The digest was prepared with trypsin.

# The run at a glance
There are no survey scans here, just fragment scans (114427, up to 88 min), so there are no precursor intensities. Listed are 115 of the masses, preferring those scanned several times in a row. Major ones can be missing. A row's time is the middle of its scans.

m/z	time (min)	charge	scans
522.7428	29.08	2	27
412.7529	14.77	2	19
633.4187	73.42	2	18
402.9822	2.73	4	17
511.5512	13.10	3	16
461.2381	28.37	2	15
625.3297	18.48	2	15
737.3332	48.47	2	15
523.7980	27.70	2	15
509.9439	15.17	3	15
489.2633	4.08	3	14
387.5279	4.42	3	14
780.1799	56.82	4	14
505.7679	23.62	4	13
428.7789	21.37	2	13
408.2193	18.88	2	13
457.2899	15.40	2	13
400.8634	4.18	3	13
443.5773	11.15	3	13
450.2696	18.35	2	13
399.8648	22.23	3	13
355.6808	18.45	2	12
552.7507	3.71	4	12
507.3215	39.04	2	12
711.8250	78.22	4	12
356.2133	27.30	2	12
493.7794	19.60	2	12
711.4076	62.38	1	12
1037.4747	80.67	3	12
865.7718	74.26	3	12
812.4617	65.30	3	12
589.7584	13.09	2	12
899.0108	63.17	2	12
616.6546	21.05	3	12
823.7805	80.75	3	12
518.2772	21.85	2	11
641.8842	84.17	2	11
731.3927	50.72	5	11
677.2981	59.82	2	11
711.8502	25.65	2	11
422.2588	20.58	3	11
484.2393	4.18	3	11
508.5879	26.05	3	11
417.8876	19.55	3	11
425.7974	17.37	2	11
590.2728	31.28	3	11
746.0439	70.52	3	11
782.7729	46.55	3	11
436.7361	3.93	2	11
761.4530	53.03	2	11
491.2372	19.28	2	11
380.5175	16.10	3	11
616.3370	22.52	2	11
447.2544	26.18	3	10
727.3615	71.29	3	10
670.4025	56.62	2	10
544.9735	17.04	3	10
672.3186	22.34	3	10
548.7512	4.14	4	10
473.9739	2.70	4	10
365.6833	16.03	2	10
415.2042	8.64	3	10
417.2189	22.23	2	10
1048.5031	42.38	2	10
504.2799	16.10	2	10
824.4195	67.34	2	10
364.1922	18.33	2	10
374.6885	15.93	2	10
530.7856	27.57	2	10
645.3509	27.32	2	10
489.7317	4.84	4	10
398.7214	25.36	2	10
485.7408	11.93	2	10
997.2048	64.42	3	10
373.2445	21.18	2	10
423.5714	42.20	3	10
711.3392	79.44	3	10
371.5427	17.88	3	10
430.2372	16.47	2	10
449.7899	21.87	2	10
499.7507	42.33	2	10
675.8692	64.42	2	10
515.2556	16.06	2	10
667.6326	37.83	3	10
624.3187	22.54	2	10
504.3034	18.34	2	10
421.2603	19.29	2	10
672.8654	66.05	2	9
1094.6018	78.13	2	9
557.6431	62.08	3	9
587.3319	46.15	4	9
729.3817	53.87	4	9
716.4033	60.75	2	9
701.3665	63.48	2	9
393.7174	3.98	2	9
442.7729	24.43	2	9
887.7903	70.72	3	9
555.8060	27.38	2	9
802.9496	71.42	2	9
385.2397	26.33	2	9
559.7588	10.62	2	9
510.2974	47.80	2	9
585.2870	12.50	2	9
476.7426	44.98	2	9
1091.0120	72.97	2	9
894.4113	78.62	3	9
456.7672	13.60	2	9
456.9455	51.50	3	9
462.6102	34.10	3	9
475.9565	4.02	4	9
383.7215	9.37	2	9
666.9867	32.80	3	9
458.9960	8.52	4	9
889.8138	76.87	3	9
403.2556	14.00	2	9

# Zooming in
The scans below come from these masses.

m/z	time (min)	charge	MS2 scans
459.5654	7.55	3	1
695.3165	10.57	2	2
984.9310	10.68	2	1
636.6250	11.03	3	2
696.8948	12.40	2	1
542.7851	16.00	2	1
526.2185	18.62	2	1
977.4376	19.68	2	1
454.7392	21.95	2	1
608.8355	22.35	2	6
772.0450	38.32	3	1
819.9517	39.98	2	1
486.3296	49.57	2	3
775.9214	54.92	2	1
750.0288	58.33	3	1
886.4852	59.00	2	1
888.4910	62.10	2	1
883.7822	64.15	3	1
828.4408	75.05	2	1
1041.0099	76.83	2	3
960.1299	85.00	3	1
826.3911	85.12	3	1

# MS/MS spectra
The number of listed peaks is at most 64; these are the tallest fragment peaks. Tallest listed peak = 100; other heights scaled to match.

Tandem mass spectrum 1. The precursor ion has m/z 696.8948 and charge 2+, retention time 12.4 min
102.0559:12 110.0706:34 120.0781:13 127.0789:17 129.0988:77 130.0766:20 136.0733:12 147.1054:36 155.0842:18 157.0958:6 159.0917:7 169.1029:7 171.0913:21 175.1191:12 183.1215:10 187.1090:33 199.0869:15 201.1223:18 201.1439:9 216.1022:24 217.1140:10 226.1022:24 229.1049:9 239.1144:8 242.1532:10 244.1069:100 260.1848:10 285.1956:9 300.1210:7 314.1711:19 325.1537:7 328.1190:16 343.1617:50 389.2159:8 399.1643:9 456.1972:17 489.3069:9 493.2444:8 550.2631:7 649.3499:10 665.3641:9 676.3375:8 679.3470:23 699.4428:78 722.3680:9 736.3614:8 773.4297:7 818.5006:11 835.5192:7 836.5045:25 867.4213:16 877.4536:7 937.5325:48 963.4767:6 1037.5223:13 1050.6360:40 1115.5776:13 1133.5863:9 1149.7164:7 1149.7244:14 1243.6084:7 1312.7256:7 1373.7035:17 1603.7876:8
Rank 1: NEVITHPIAGTIK 0.99
Matched peaks: y5 489.3069, y7 699.4428, y8 836.5045, y9 937.5325, y10 1050.6360, y11 1149.7164, b3 343.1617, b11 1133.5863, y8-H2O 818.5006, b3-H2O 325.1537, b6-H2O 676.3375, b11-H2O 1115.5776, int(IAG) 242.1532, immonium E 102.0559, immonium H 110.0706

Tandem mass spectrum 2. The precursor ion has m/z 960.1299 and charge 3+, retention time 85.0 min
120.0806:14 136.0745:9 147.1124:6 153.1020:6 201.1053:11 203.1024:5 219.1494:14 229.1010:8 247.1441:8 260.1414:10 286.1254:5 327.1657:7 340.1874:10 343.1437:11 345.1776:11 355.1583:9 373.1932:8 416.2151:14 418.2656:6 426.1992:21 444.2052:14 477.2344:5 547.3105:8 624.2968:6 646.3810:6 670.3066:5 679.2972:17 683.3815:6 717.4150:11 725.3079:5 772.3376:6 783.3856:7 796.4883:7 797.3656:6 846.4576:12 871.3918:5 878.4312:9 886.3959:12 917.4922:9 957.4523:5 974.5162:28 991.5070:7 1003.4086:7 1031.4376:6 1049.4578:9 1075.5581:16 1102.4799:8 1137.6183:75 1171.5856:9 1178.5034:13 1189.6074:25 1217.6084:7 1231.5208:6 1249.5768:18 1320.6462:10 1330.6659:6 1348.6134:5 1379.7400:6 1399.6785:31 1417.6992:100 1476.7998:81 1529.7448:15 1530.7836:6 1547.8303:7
Rank 1: FVTEFFDYEAVLPMNTGAEAVESALK 0.99
Matched peaks: y1 147.1124, y4 418.2656, y5 547.3105, y6 646.3810, y7 717.4150, y8 846.4576, y9 917.4922, y10 974.5162, y11 1075.5581, y12 1189.6074, y13 1320.6462, y14 1417.6992, y15 1530.7836, b2 247.1441, b4 477.2344, b5 624.2968, b7 886.3959, b8 1049.4578, b9 1178.5034, b11 1348.6134, y12-H2O 1171.5856, y14-H2O 1399.6785, b10-H2O 1231.5208, a2 219.1494, int(PM-CO) 201.1053, int(PM) 229.1010, int(PMN) 343.1437, immonium F 120.0806, immonium Y 136.0745

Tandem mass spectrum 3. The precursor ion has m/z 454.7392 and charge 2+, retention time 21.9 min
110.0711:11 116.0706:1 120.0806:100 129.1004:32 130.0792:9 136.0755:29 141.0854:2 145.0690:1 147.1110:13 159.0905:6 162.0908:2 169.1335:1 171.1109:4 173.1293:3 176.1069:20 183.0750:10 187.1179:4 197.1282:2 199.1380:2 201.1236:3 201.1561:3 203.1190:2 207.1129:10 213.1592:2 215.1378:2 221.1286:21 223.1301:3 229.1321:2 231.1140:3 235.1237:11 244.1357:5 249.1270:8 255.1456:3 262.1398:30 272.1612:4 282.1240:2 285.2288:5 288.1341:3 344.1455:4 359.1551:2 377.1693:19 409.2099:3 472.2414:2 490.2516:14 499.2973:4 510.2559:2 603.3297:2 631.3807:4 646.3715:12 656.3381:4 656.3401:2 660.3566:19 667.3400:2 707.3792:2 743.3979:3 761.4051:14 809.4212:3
Rank 1: FTGILN[Deamidated]DK 0.99
Matched peaks: y1 147.1110, y2 262.1398, y3 377.1693, y4 490.2516, y5 603.3297, y6 660.3566, y7 761.4051, b2 249.1270, y3-H2O 359.1551, y4-H2O 472.2414, y7-H2O 743.3979, b2-H2O 231.1140, b3-H2O 288.1341, a2 221.1286, int(TGI) 272.1612, int(LN[Deamidated]D) 344.1455, immonium F 120.0806

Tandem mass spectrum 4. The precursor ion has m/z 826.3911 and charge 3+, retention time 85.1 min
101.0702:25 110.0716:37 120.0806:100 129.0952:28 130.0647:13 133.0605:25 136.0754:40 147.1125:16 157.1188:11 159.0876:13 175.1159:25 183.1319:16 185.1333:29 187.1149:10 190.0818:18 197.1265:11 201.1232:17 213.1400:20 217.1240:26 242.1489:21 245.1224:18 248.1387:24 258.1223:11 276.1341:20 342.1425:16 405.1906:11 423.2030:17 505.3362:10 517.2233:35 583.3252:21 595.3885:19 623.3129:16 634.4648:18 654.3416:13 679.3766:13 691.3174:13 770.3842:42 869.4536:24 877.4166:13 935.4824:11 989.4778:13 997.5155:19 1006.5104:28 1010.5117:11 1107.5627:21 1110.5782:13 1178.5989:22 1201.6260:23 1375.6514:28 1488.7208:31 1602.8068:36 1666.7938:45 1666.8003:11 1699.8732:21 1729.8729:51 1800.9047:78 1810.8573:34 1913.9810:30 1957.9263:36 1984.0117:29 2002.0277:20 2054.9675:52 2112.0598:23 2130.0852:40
Rank 1: QFFPFGSPDEFATHVFSVFDR 0.99
Matched peaks: y1 175.1159, y5 623.3129, y6 770.3842, y7 869.4536, y8 1006.5104, y9 1107.5627, y10 1178.5989, y14 1666.7938, y15^2 877.4166, y16 1810.8573, y17 1957.9263, y18 2054.9675, b2 276.1341, b3 423.2030, y8-NH3 989.4778, b2-H2O 258.1223, b3-H2O 405.1906, a1 101.0702, a2 248.1387, immonium H 110.0716, immonium F 120.0806

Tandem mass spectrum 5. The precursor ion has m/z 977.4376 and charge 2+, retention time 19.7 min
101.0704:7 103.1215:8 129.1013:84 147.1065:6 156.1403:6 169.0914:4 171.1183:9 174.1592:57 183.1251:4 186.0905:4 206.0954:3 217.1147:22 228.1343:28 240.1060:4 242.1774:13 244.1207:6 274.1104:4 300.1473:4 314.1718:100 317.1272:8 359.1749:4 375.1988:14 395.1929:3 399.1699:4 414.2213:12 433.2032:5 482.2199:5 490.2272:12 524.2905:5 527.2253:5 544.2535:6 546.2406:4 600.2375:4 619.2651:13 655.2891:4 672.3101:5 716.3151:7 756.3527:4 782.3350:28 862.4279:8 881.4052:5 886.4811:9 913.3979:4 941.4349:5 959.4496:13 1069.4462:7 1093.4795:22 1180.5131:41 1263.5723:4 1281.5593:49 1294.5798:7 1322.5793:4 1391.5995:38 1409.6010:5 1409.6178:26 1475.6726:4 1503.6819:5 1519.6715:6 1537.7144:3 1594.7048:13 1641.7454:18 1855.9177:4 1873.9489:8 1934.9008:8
Rank 1: LNMGQQTSDPVYEDAER isolated at M+1 0.99
Matched peaks: y3 375.1988, y4 490.2272, y5 619.2651, y6 782.3350, y7 881.4052, y9 1093.4795, y10 1180.5131, y11 1281.5593, y12 1409.6178, y14 1594.7048, b2 228.1343, b3 359.1749, b5 544.2535, b6 672.3101, y12-H2O 1391.5995, y13-H2O 1519.6715, b4-NH3 399.1699, b5-NH3 527.2253, b6-NH3 655.2891, int(MGQ) 317.1272, immonium Q 101.0704

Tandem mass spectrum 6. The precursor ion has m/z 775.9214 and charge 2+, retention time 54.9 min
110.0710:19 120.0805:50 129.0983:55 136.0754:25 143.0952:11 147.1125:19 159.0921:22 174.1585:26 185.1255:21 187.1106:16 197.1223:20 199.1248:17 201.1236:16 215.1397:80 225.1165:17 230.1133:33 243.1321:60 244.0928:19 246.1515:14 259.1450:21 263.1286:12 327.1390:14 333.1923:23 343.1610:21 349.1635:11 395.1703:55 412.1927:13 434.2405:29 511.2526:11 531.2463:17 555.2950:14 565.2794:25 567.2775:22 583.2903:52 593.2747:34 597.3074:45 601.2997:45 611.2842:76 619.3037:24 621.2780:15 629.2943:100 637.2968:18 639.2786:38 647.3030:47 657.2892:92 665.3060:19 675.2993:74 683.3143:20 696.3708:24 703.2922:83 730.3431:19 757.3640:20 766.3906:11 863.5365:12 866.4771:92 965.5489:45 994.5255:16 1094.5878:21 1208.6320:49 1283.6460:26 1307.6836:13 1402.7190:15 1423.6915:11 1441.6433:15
Rank 1: ELVNEVGLVYTWK isolated at M+1 0.99
Matched peaks: y1 147.1125, y2 333.1923, y3 434.2405, y4 597.3074, y5 696.3708, y7 866.4771, y8 965.5489, y9 1094.5878, y10 1208.6320, b2 243.1321, b5-H2O 567.2775, a2 215.1397, int(VNE) 343.1610, immonium Y 136.0754, immonium W 159.0921

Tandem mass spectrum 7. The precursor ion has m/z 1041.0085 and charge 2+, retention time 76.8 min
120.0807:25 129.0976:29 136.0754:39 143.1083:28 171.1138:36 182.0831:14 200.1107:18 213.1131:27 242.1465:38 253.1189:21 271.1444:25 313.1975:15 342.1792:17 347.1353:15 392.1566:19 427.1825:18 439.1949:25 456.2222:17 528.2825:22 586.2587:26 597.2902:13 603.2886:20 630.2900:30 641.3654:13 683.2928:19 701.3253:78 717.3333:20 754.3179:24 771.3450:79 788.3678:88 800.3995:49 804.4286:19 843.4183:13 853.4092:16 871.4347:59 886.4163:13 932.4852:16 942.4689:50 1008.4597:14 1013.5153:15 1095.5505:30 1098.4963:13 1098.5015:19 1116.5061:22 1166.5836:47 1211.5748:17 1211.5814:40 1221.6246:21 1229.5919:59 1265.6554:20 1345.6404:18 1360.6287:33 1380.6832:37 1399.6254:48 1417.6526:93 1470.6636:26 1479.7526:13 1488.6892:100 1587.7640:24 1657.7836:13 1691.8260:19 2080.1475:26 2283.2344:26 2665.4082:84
Rank 1: GAAAANFNAPGSSLMGAVAAVAY 0.99
Matched peaks: y1 182.0831, y2 253.1189, b4 271.1444, b5 342.1792, b6 456.2222, b7 603.2886, b8 717.3333, b9 788.3678, b13 1116.5061, b14 1229.5919, b15 1360.6287, b16 1417.6526, b17 1488.6892, b18 1587.7640, b6-NH3 439.1949, b7-NH3 586.2587, b9-NH3 771.3450, b13-H2O 1098.4963, b14-H2O 1211.5814, b16-H2O 1399.6254, b17-H2O 1470.6636, int(AV) 171.1138, immonium F 120.0807, immonium Y 136.0754

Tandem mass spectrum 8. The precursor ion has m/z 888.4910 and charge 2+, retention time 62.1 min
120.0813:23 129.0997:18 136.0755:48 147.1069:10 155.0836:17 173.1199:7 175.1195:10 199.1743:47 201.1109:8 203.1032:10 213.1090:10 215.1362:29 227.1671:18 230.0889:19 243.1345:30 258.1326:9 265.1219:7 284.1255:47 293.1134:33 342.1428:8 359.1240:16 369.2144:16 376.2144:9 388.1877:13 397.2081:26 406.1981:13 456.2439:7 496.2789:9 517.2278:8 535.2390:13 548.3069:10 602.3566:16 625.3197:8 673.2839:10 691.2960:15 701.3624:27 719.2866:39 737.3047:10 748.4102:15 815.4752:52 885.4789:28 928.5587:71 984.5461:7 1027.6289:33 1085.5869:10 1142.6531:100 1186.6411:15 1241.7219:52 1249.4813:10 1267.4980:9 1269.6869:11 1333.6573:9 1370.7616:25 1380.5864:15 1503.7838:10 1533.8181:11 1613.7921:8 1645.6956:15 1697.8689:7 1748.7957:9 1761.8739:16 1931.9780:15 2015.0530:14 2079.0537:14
Rank 1: ELYEVDVLNVNTLVR 0.90
Matched peaks: y1 175.1195, y5 602.3566, y7 815.4752, y8 928.5587, y9 1027.6289, y10 1142.6531, y11 1241.7219, y12 1370.7616, y13 1533.8181, b2 243.1345, b3 406.1981, b4 535.2390, b3-H2O 388.1877, b4-H2O 517.2278, a2 215.1362, int(YE) 293.1134, immonium Y 136.0755

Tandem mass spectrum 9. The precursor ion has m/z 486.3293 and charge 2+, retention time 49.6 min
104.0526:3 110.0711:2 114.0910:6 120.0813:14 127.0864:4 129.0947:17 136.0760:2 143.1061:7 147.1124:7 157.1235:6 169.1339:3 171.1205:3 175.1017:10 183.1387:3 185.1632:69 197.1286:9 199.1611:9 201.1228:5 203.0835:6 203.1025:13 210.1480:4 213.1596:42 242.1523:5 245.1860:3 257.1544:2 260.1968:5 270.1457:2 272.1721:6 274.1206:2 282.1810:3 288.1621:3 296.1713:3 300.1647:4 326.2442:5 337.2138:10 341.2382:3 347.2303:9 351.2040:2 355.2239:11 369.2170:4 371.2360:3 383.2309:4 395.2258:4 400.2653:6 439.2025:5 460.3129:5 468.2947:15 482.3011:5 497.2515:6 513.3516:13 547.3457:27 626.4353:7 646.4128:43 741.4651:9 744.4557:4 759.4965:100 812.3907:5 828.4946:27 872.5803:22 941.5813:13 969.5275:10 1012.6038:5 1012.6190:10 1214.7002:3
Rank 1: VLLVSLSIK 0.99
Matched peaks: y1 147.1124, y2 260.1968, y3 347.2303, y4 460.3129, y5 547.3457, y6 646.4128, y7 759.4965, y8 872.5803, b2 213.1596, b3 326.2442, a2 185.1632, int(SL) 201.1228

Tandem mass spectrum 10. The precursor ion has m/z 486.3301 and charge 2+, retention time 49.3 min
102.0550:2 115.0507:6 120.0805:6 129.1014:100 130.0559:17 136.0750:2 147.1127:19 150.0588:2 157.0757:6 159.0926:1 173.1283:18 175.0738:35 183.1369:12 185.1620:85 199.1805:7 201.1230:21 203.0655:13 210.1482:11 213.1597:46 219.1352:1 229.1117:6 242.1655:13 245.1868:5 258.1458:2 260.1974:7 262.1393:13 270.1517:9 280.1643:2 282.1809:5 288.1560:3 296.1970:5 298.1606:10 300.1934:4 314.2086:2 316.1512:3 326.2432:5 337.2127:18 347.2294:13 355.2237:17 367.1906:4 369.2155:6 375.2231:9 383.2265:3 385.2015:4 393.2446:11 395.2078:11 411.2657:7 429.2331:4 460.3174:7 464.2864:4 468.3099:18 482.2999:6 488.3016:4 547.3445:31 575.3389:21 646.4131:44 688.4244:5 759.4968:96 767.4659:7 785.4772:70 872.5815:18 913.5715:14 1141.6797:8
The same precursor as scan 9 and at about the same time. Recurring here: that scan's y1, y2, y3, y4, y5, y6, y7 and y8.
Rank 1: VLLVSLSIK 0.99
Matched peaks: y1 147.1127, y2 260.1974, y3 347.2294, y4 460.3174, y5 547.3445, y6 646.4131, y7 759.4968, y8 872.5815, b2 213.1597, b3 326.2432, y1-H2O 129.1014, a2 185.1620, int(LVS-H2O) 282.1809, int(SLS) 288.1560, int(LSI-H2O) 296.1970, int(LVS) 300.1934, int(LSI) 314.2086

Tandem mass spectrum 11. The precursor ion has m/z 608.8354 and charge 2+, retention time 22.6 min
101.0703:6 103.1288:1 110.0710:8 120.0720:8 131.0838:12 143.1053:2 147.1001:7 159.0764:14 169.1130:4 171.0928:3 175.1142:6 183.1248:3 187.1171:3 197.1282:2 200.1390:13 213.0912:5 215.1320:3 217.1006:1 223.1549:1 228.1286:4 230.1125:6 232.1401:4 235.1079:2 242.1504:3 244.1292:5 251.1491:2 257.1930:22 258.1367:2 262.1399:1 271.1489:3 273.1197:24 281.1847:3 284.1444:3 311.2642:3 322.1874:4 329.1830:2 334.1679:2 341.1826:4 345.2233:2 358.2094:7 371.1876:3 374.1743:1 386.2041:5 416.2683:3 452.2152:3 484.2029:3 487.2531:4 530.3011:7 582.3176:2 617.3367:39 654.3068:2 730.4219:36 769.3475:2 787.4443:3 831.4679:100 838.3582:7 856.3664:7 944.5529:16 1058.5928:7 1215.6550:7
Rank 1: SANITISNAIGR 0.99
Matched peaks: y2 232.1401, y3 345.2233, y5 530.3011, y6 617.3367, y7 730.4219, y8 831.4679, y9 944.5529, y10 1058.5928, b2 159.0764, b3 273.1197, b4 386.2041, b5 487.2531, a2 131.0838, a4 358.2094, int(AIG) 242.1504, int(NIT) 329.1830

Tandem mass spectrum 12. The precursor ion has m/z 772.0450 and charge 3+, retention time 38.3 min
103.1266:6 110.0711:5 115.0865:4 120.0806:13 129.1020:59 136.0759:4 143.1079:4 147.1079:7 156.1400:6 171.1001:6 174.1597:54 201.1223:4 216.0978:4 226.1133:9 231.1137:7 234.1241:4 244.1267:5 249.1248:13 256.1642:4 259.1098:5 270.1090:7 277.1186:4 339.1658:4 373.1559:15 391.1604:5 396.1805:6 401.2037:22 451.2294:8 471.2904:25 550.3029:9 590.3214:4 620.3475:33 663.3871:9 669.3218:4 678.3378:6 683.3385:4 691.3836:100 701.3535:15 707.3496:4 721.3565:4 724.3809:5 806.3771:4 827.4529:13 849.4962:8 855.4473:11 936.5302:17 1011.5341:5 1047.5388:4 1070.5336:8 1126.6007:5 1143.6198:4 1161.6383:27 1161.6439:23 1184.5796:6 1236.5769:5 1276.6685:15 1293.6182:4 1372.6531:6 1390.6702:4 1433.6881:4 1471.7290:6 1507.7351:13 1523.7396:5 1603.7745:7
Rank 1: EFNFNSQGIDPQSGALHPLNK isolated at M+1 0.65; alternatively EFNFN[Deamidated]SQGIDPQSGALHPLNK 0.15
Matched peaks, assuming the first: y4 471.2904, y8 849.4962, y9 936.5302, y11 1161.6383, y12 1276.6685, b2 277.1186, b3 391.1604, y1-H2O 129.1020, y2-NH3 244.1267, y11-H2O 1143.6198, b2-H2O 259.1098, b3-H2O 373.1559, a2 249.1248, int(SGA) 216.0978, immonium H 110.0711, immonium F 120.0806

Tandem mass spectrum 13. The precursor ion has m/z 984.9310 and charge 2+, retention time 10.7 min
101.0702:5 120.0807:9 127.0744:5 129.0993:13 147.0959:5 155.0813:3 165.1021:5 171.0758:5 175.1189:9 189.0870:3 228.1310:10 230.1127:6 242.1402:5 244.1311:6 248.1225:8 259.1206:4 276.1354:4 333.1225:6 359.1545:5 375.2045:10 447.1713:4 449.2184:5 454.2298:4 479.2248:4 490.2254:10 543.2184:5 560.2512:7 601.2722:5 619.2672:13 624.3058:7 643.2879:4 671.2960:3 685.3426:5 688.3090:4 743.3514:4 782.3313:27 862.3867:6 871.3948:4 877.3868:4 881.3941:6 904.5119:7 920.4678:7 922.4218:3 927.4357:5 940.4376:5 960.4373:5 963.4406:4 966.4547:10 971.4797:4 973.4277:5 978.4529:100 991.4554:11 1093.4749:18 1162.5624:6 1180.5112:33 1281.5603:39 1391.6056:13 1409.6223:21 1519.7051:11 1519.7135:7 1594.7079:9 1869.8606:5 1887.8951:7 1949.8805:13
Rank 1: LNM[Oxidation]GQQTSDPVYEDAER 0.99
Matched peaks: y1 175.1189, y4 490.2254, y5 619.2672, y6 782.3313, y7 881.3941, y8 978.4529, y9 1093.4749, y10 1180.5112, y11 1281.5603, y12 1409.6223, y14 1594.7079, b2 228.1310, b5 560.2512, b6 688.3090, y8-H2O 960.4373, y12-H2O 1391.6056, b5-NH3 543.2184, b6-CH4SO 624.3058, int(TS-H2O) 171.0758, int(TS) 189.0870, int(QT) 230.1127, int(M[Oxidation]GQ) 333.1225, immonium Q 101.0702

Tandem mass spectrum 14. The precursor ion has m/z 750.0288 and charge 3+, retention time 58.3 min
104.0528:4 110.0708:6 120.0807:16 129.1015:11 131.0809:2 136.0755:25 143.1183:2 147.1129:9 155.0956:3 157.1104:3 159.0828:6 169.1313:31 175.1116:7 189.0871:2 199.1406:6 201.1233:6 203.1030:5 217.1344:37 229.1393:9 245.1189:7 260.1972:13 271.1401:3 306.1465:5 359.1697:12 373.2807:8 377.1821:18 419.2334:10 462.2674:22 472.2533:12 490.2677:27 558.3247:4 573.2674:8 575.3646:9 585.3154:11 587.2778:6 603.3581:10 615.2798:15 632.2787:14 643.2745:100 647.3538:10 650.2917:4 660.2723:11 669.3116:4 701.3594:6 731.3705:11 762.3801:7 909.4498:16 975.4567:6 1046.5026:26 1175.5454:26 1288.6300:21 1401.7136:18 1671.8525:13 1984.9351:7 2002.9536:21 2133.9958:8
Rank 1: IMDSEGNVLIEHFDVEPFR isolated at M+1 0.98
Matched peaks: y3 419.2334, y5 647.3538, y6 762.3801, y7 909.4498, y8 1046.5026, y9 1175.5454, y10 1288.6300, y11 1401.7136, y11^2 701.3594, y14 1671.8525, y17 2002.9536, y18 2133.9958, y17-H2O 1984.9351, a2 217.1344, int(GNV) 271.1401, immonium M 104.0528, immonium H 110.0708, immonium F 120.0807

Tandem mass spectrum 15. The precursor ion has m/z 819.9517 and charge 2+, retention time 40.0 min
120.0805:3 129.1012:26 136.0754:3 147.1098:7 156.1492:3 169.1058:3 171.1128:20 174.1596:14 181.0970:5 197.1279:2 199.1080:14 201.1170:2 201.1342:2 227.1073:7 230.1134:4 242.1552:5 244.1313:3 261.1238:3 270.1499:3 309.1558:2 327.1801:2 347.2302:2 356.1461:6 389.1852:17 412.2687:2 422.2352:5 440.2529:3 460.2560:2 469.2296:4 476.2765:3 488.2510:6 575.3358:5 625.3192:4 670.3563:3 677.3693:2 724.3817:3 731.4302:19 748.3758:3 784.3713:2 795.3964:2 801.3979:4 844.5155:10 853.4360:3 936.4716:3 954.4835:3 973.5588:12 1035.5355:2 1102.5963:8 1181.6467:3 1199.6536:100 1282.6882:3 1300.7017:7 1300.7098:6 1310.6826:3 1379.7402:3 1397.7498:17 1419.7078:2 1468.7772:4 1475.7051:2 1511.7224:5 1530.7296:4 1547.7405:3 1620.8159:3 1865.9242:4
Rank 1: LGAPTPEEIGVVETVK 0.99
Matched peaks: y3 347.2302, y4 476.2765, y5 575.3358, y7 731.4302, y8 844.5155, y9 973.5588, y10 1102.5963, y11 1199.6536, y12 1300.7017, y13 1397.7498, y14 1468.7772, b2 171.1128, b5 440.2529, b8 795.3964, y1-H2O 129.1012, y11-H2O 1181.6467, y12-H2O 1282.6882, y13-H2O 1379.7402, b5-H2O 422.2352, int(PT-H2O) 181.0970, int(PT) 199.1080, int(PEE) 356.1461, int(PEEI) 469.2296, int(PEEIGV) 625.3192

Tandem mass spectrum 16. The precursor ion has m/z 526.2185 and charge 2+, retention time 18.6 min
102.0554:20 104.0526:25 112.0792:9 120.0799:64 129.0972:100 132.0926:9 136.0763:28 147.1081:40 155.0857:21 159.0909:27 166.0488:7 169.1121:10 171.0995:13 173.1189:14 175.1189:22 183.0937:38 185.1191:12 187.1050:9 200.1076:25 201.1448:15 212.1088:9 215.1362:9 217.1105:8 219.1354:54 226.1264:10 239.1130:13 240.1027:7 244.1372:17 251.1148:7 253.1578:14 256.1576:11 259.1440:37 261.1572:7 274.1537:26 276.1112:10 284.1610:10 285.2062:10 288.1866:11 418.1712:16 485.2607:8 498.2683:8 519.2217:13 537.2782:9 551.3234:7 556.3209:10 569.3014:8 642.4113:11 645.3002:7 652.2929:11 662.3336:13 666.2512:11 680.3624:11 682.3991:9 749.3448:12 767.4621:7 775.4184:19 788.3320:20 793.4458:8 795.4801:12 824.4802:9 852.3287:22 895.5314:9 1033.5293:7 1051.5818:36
Rank 1: AQWM[Oxidation]THFD 0.75
Matched peaks: y3 418.1712, y4 519.2217, y5 666.2512, y6 852.3287, y6-CH4SO 788.3320, immonium M 104.0526, immonium F 120.0799, immonium W 159.0909

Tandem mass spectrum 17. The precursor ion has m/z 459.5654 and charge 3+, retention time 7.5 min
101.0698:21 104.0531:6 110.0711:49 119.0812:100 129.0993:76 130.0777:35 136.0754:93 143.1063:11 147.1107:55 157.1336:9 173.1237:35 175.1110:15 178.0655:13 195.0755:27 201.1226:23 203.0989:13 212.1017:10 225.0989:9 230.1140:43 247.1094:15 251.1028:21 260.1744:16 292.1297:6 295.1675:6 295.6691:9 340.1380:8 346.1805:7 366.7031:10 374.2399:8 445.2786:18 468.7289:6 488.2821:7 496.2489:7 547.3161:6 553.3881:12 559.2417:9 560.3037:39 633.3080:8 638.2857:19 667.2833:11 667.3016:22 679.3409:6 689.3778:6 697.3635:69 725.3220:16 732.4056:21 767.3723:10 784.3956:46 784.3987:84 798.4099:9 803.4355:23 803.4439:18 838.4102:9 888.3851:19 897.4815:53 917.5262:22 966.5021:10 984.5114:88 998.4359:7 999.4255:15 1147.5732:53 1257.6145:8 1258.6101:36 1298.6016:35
Rank 1: TQYSLSHDANLK 0.99
Matched peaks: y1 147.1107, y3 374.2399, y4 445.2786, y5 560.3037, y6 697.3635, y7 784.3956, y8 897.4815, y9 984.5114, y10 1147.5732, b2 230.1140, y7-NH3 767.3723, y9-H2O 966.5021, y11-H2O 1257.6145, y11-NH3 1258.6101, b2-H2O 212.1017, int(SL) 201.1226, int(SH) 225.0989, int(YS) 251.1028, int(QY) 292.1297, immonium Q 101.0698, immonium H 110.0711, immonium Y 136.0754

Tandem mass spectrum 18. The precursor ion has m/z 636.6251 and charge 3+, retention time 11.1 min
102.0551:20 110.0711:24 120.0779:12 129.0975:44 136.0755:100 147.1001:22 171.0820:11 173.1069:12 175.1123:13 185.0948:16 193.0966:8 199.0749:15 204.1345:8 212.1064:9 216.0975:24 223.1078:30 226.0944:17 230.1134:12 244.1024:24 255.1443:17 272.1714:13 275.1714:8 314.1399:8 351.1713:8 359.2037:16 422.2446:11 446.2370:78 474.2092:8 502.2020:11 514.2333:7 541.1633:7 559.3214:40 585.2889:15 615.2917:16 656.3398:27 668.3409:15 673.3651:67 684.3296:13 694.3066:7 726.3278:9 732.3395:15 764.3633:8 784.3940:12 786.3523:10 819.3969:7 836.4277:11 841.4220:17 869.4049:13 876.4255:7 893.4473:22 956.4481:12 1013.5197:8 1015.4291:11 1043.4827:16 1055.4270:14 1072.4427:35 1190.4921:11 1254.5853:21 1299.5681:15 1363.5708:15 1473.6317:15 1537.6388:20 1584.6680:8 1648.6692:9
Rank 1: SYNHLGNNDGYNLSSPR 0.99
Matched peaks: y2 272.1714, y3 359.2037, y4 446.2370, y5 559.3214, y6 673.3651, y7 836.4277, y8 893.4473, b4 502.2020, b5 615.2917, b7 786.3523, b9 1015.4291, b10 1072.4427, y2-NH3 255.1443, y6-NH3 656.3398, y7-NH3 819.3969, y8-NH3 876.4255, b10-NH3 1055.4270, a2 223.1078, a4 474.2092, immonium H 110.0711, immonium Y 136.0755

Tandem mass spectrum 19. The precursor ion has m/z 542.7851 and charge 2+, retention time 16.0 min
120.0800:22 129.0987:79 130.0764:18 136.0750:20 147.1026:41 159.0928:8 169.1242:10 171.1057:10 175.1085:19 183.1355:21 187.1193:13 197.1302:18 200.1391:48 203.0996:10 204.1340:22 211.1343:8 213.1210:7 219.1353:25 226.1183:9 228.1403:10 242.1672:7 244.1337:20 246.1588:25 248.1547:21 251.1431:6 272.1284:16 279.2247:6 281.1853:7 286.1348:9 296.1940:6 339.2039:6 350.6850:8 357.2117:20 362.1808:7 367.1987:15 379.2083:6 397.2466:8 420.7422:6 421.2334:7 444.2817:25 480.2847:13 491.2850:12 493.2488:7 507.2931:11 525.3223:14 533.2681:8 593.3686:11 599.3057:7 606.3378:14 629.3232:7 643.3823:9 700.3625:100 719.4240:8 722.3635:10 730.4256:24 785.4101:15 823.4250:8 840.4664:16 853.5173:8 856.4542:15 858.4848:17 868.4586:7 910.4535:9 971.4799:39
Rank 1: IN[Deamidated]GVPIEDAR 0.99
Matched peaks: y2 246.1588, y6 700.3625, y6^2 350.6850, y8 856.4542, y9 971.4799, b9 910.4535, b4-H2O 367.1987

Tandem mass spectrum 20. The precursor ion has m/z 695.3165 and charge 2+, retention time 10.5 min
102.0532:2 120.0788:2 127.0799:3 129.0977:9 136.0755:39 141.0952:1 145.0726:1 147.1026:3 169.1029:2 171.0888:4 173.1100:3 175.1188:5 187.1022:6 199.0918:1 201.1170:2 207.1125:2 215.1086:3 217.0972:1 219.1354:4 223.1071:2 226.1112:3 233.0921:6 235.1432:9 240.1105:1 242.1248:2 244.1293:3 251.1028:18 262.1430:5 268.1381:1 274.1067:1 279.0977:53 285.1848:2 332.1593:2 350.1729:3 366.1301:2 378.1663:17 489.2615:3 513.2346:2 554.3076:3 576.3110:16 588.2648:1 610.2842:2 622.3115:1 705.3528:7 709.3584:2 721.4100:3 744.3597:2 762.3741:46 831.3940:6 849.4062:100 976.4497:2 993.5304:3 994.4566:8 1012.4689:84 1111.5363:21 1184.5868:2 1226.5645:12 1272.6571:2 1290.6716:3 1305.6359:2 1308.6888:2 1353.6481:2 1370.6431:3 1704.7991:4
Rank 1: YDVYSGESQVSR 0.99
Matched peaks: y1 175.1188, y5 576.3110, y6 705.3528, y7 762.3741, y8 849.4062, y9 1012.4689, y10 1111.5363, y11 1226.5645, b2 279.0977, b3 378.1663, y7-H2O 744.3597, y8-H2O 831.3940, y9-H2O 994.4566, a2 251.1028, a3 350.1729, immonium Y 136.0755

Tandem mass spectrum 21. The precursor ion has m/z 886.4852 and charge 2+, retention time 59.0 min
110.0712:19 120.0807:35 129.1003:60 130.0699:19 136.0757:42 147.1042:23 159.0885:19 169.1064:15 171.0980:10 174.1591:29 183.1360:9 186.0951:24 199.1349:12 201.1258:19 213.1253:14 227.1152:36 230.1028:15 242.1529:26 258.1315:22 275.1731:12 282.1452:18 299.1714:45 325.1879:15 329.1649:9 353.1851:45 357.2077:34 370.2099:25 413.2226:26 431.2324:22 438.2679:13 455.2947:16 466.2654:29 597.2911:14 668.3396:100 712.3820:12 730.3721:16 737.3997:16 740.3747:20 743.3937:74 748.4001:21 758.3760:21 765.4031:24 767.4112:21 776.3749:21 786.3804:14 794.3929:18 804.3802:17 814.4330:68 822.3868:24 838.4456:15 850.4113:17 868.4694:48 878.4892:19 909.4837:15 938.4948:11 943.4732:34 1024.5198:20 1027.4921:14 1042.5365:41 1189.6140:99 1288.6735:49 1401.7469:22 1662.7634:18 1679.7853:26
Rank 1: QGLALVFVEAPEEIQK isolated at M+1 0.99
Matched peaks: y2 275.1731, y6 743.3937, y7 814.4330, y8 943.4732, y9 1042.5365, y10 1189.6140, y11 1288.6735, y12 1401.7469, b3 299.1714, b4 370.2099, y9-H2O 1024.5198, b3-NH3 282.1452, b4-NH3 353.1851, b5-NH3 466.2654, int(PEEIQ) 597.2911, immonium F 120.0807

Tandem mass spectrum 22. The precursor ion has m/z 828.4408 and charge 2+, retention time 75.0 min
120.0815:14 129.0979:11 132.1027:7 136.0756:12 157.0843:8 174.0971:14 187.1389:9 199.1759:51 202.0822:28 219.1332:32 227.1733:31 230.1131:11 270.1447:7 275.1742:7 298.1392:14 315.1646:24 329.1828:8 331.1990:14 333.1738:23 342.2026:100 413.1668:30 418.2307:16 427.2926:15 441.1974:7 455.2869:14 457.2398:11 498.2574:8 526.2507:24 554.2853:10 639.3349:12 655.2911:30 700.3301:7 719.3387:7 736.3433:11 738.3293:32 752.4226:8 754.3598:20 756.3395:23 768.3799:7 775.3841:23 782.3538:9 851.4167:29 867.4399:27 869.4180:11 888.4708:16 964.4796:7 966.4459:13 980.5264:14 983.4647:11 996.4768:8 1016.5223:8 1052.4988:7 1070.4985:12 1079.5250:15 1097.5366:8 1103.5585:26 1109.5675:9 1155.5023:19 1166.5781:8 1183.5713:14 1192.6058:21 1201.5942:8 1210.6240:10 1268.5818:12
Rank 1: IIDLPAEDIETINSL 0.99
Matched peaks: y1 132.1027, y2 219.1332, y3 333.1738, y11 1201.5942, b2 227.1733, b3 342.2026, b4 455.2869, b7 752.4226, b8 867.4399, b9 980.5264, b10 1109.5675, b11 1210.6240, y3-H2O 315.1646, y11-H2O 1183.5713, b11-H2O 1192.6058, a4 427.2926, int(PAE) 298.1392, int(TIN) 329.1828, int(PAED) 413.1668, int(PAEDI) 526.2507, int(PAEDIE) 655.2911

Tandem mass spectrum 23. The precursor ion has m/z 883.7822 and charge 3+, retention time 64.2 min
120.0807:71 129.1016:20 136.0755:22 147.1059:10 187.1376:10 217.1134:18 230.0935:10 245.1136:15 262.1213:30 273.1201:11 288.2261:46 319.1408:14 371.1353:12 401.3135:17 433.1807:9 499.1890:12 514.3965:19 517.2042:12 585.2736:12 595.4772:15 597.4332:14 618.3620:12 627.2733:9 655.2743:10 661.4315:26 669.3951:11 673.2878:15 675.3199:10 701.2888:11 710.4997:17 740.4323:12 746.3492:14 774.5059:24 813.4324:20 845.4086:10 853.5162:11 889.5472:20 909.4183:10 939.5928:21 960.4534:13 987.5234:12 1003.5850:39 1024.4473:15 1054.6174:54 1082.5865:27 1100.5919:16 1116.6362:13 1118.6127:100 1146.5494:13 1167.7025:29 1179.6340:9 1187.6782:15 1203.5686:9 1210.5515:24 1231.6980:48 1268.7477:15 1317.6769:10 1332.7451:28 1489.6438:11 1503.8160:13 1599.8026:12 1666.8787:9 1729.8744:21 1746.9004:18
Rank 1: KNIDVVAINDPFISVDYAAYM[Oxidation]FK 0.90
Matched peaks: y5 675.3199, y6 746.3492, y7 909.4183, y8 1024.4473, y10 1210.5515, b6 669.3951, b7 740.4323, b8 853.5162, b10 1082.5865, b11 1179.6340, y1-H2O 129.1016, y8-CH4SO 960.4534, y10-CH4SO 1146.5494, immonium F 120.0807, immonium Y 136.0755

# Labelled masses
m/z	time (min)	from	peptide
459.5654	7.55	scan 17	TQYSLSHDANLK
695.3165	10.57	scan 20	YDVYSGESQVSR
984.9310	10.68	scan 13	LNM[Oxidation]GQQTSDPVYEDAER
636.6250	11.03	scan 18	SYNHLGNNDGYNLSSPR
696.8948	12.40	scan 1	NEVITHPIAGTIK
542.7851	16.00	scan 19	IN[Deamidated]GVPIEDAR
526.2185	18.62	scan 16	AQWM[Oxidation]THFD (uncertain)
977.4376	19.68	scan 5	LNMGQQTSDPVYEDAER isolated at M+1
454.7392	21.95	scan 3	FTGILN[Deamidated]DK
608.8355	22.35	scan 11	SANITISNAIGR
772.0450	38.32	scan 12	EFNFNSQGIDPQSGALHPLNK isolated at M+1 (uncertain)
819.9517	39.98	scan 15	LGAPTPEEIGVVETVK
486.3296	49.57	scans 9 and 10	VLLVSLSIK
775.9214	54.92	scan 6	ELVNEVGLVYTWK isolated at M+1
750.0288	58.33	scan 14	IMDSEGNVLIEHFDVEPFR isolated at M+1
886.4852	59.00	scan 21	QGLALVFVEAPEEIQK isolated at M+1
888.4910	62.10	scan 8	ELYEVDVLNVNTLVR
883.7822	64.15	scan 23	KNIDVVAINDPFISVDYAAYM[Oxidation]FK
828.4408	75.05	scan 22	IIDLPAEDIETINSL
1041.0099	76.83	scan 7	GAAAANFNAPGSSLMGAVAAVAY
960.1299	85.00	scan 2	FVTEFFDYEAVLPMNTGAEAVESALK
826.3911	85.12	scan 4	QFFPFGSPDEFATHVFSVFDR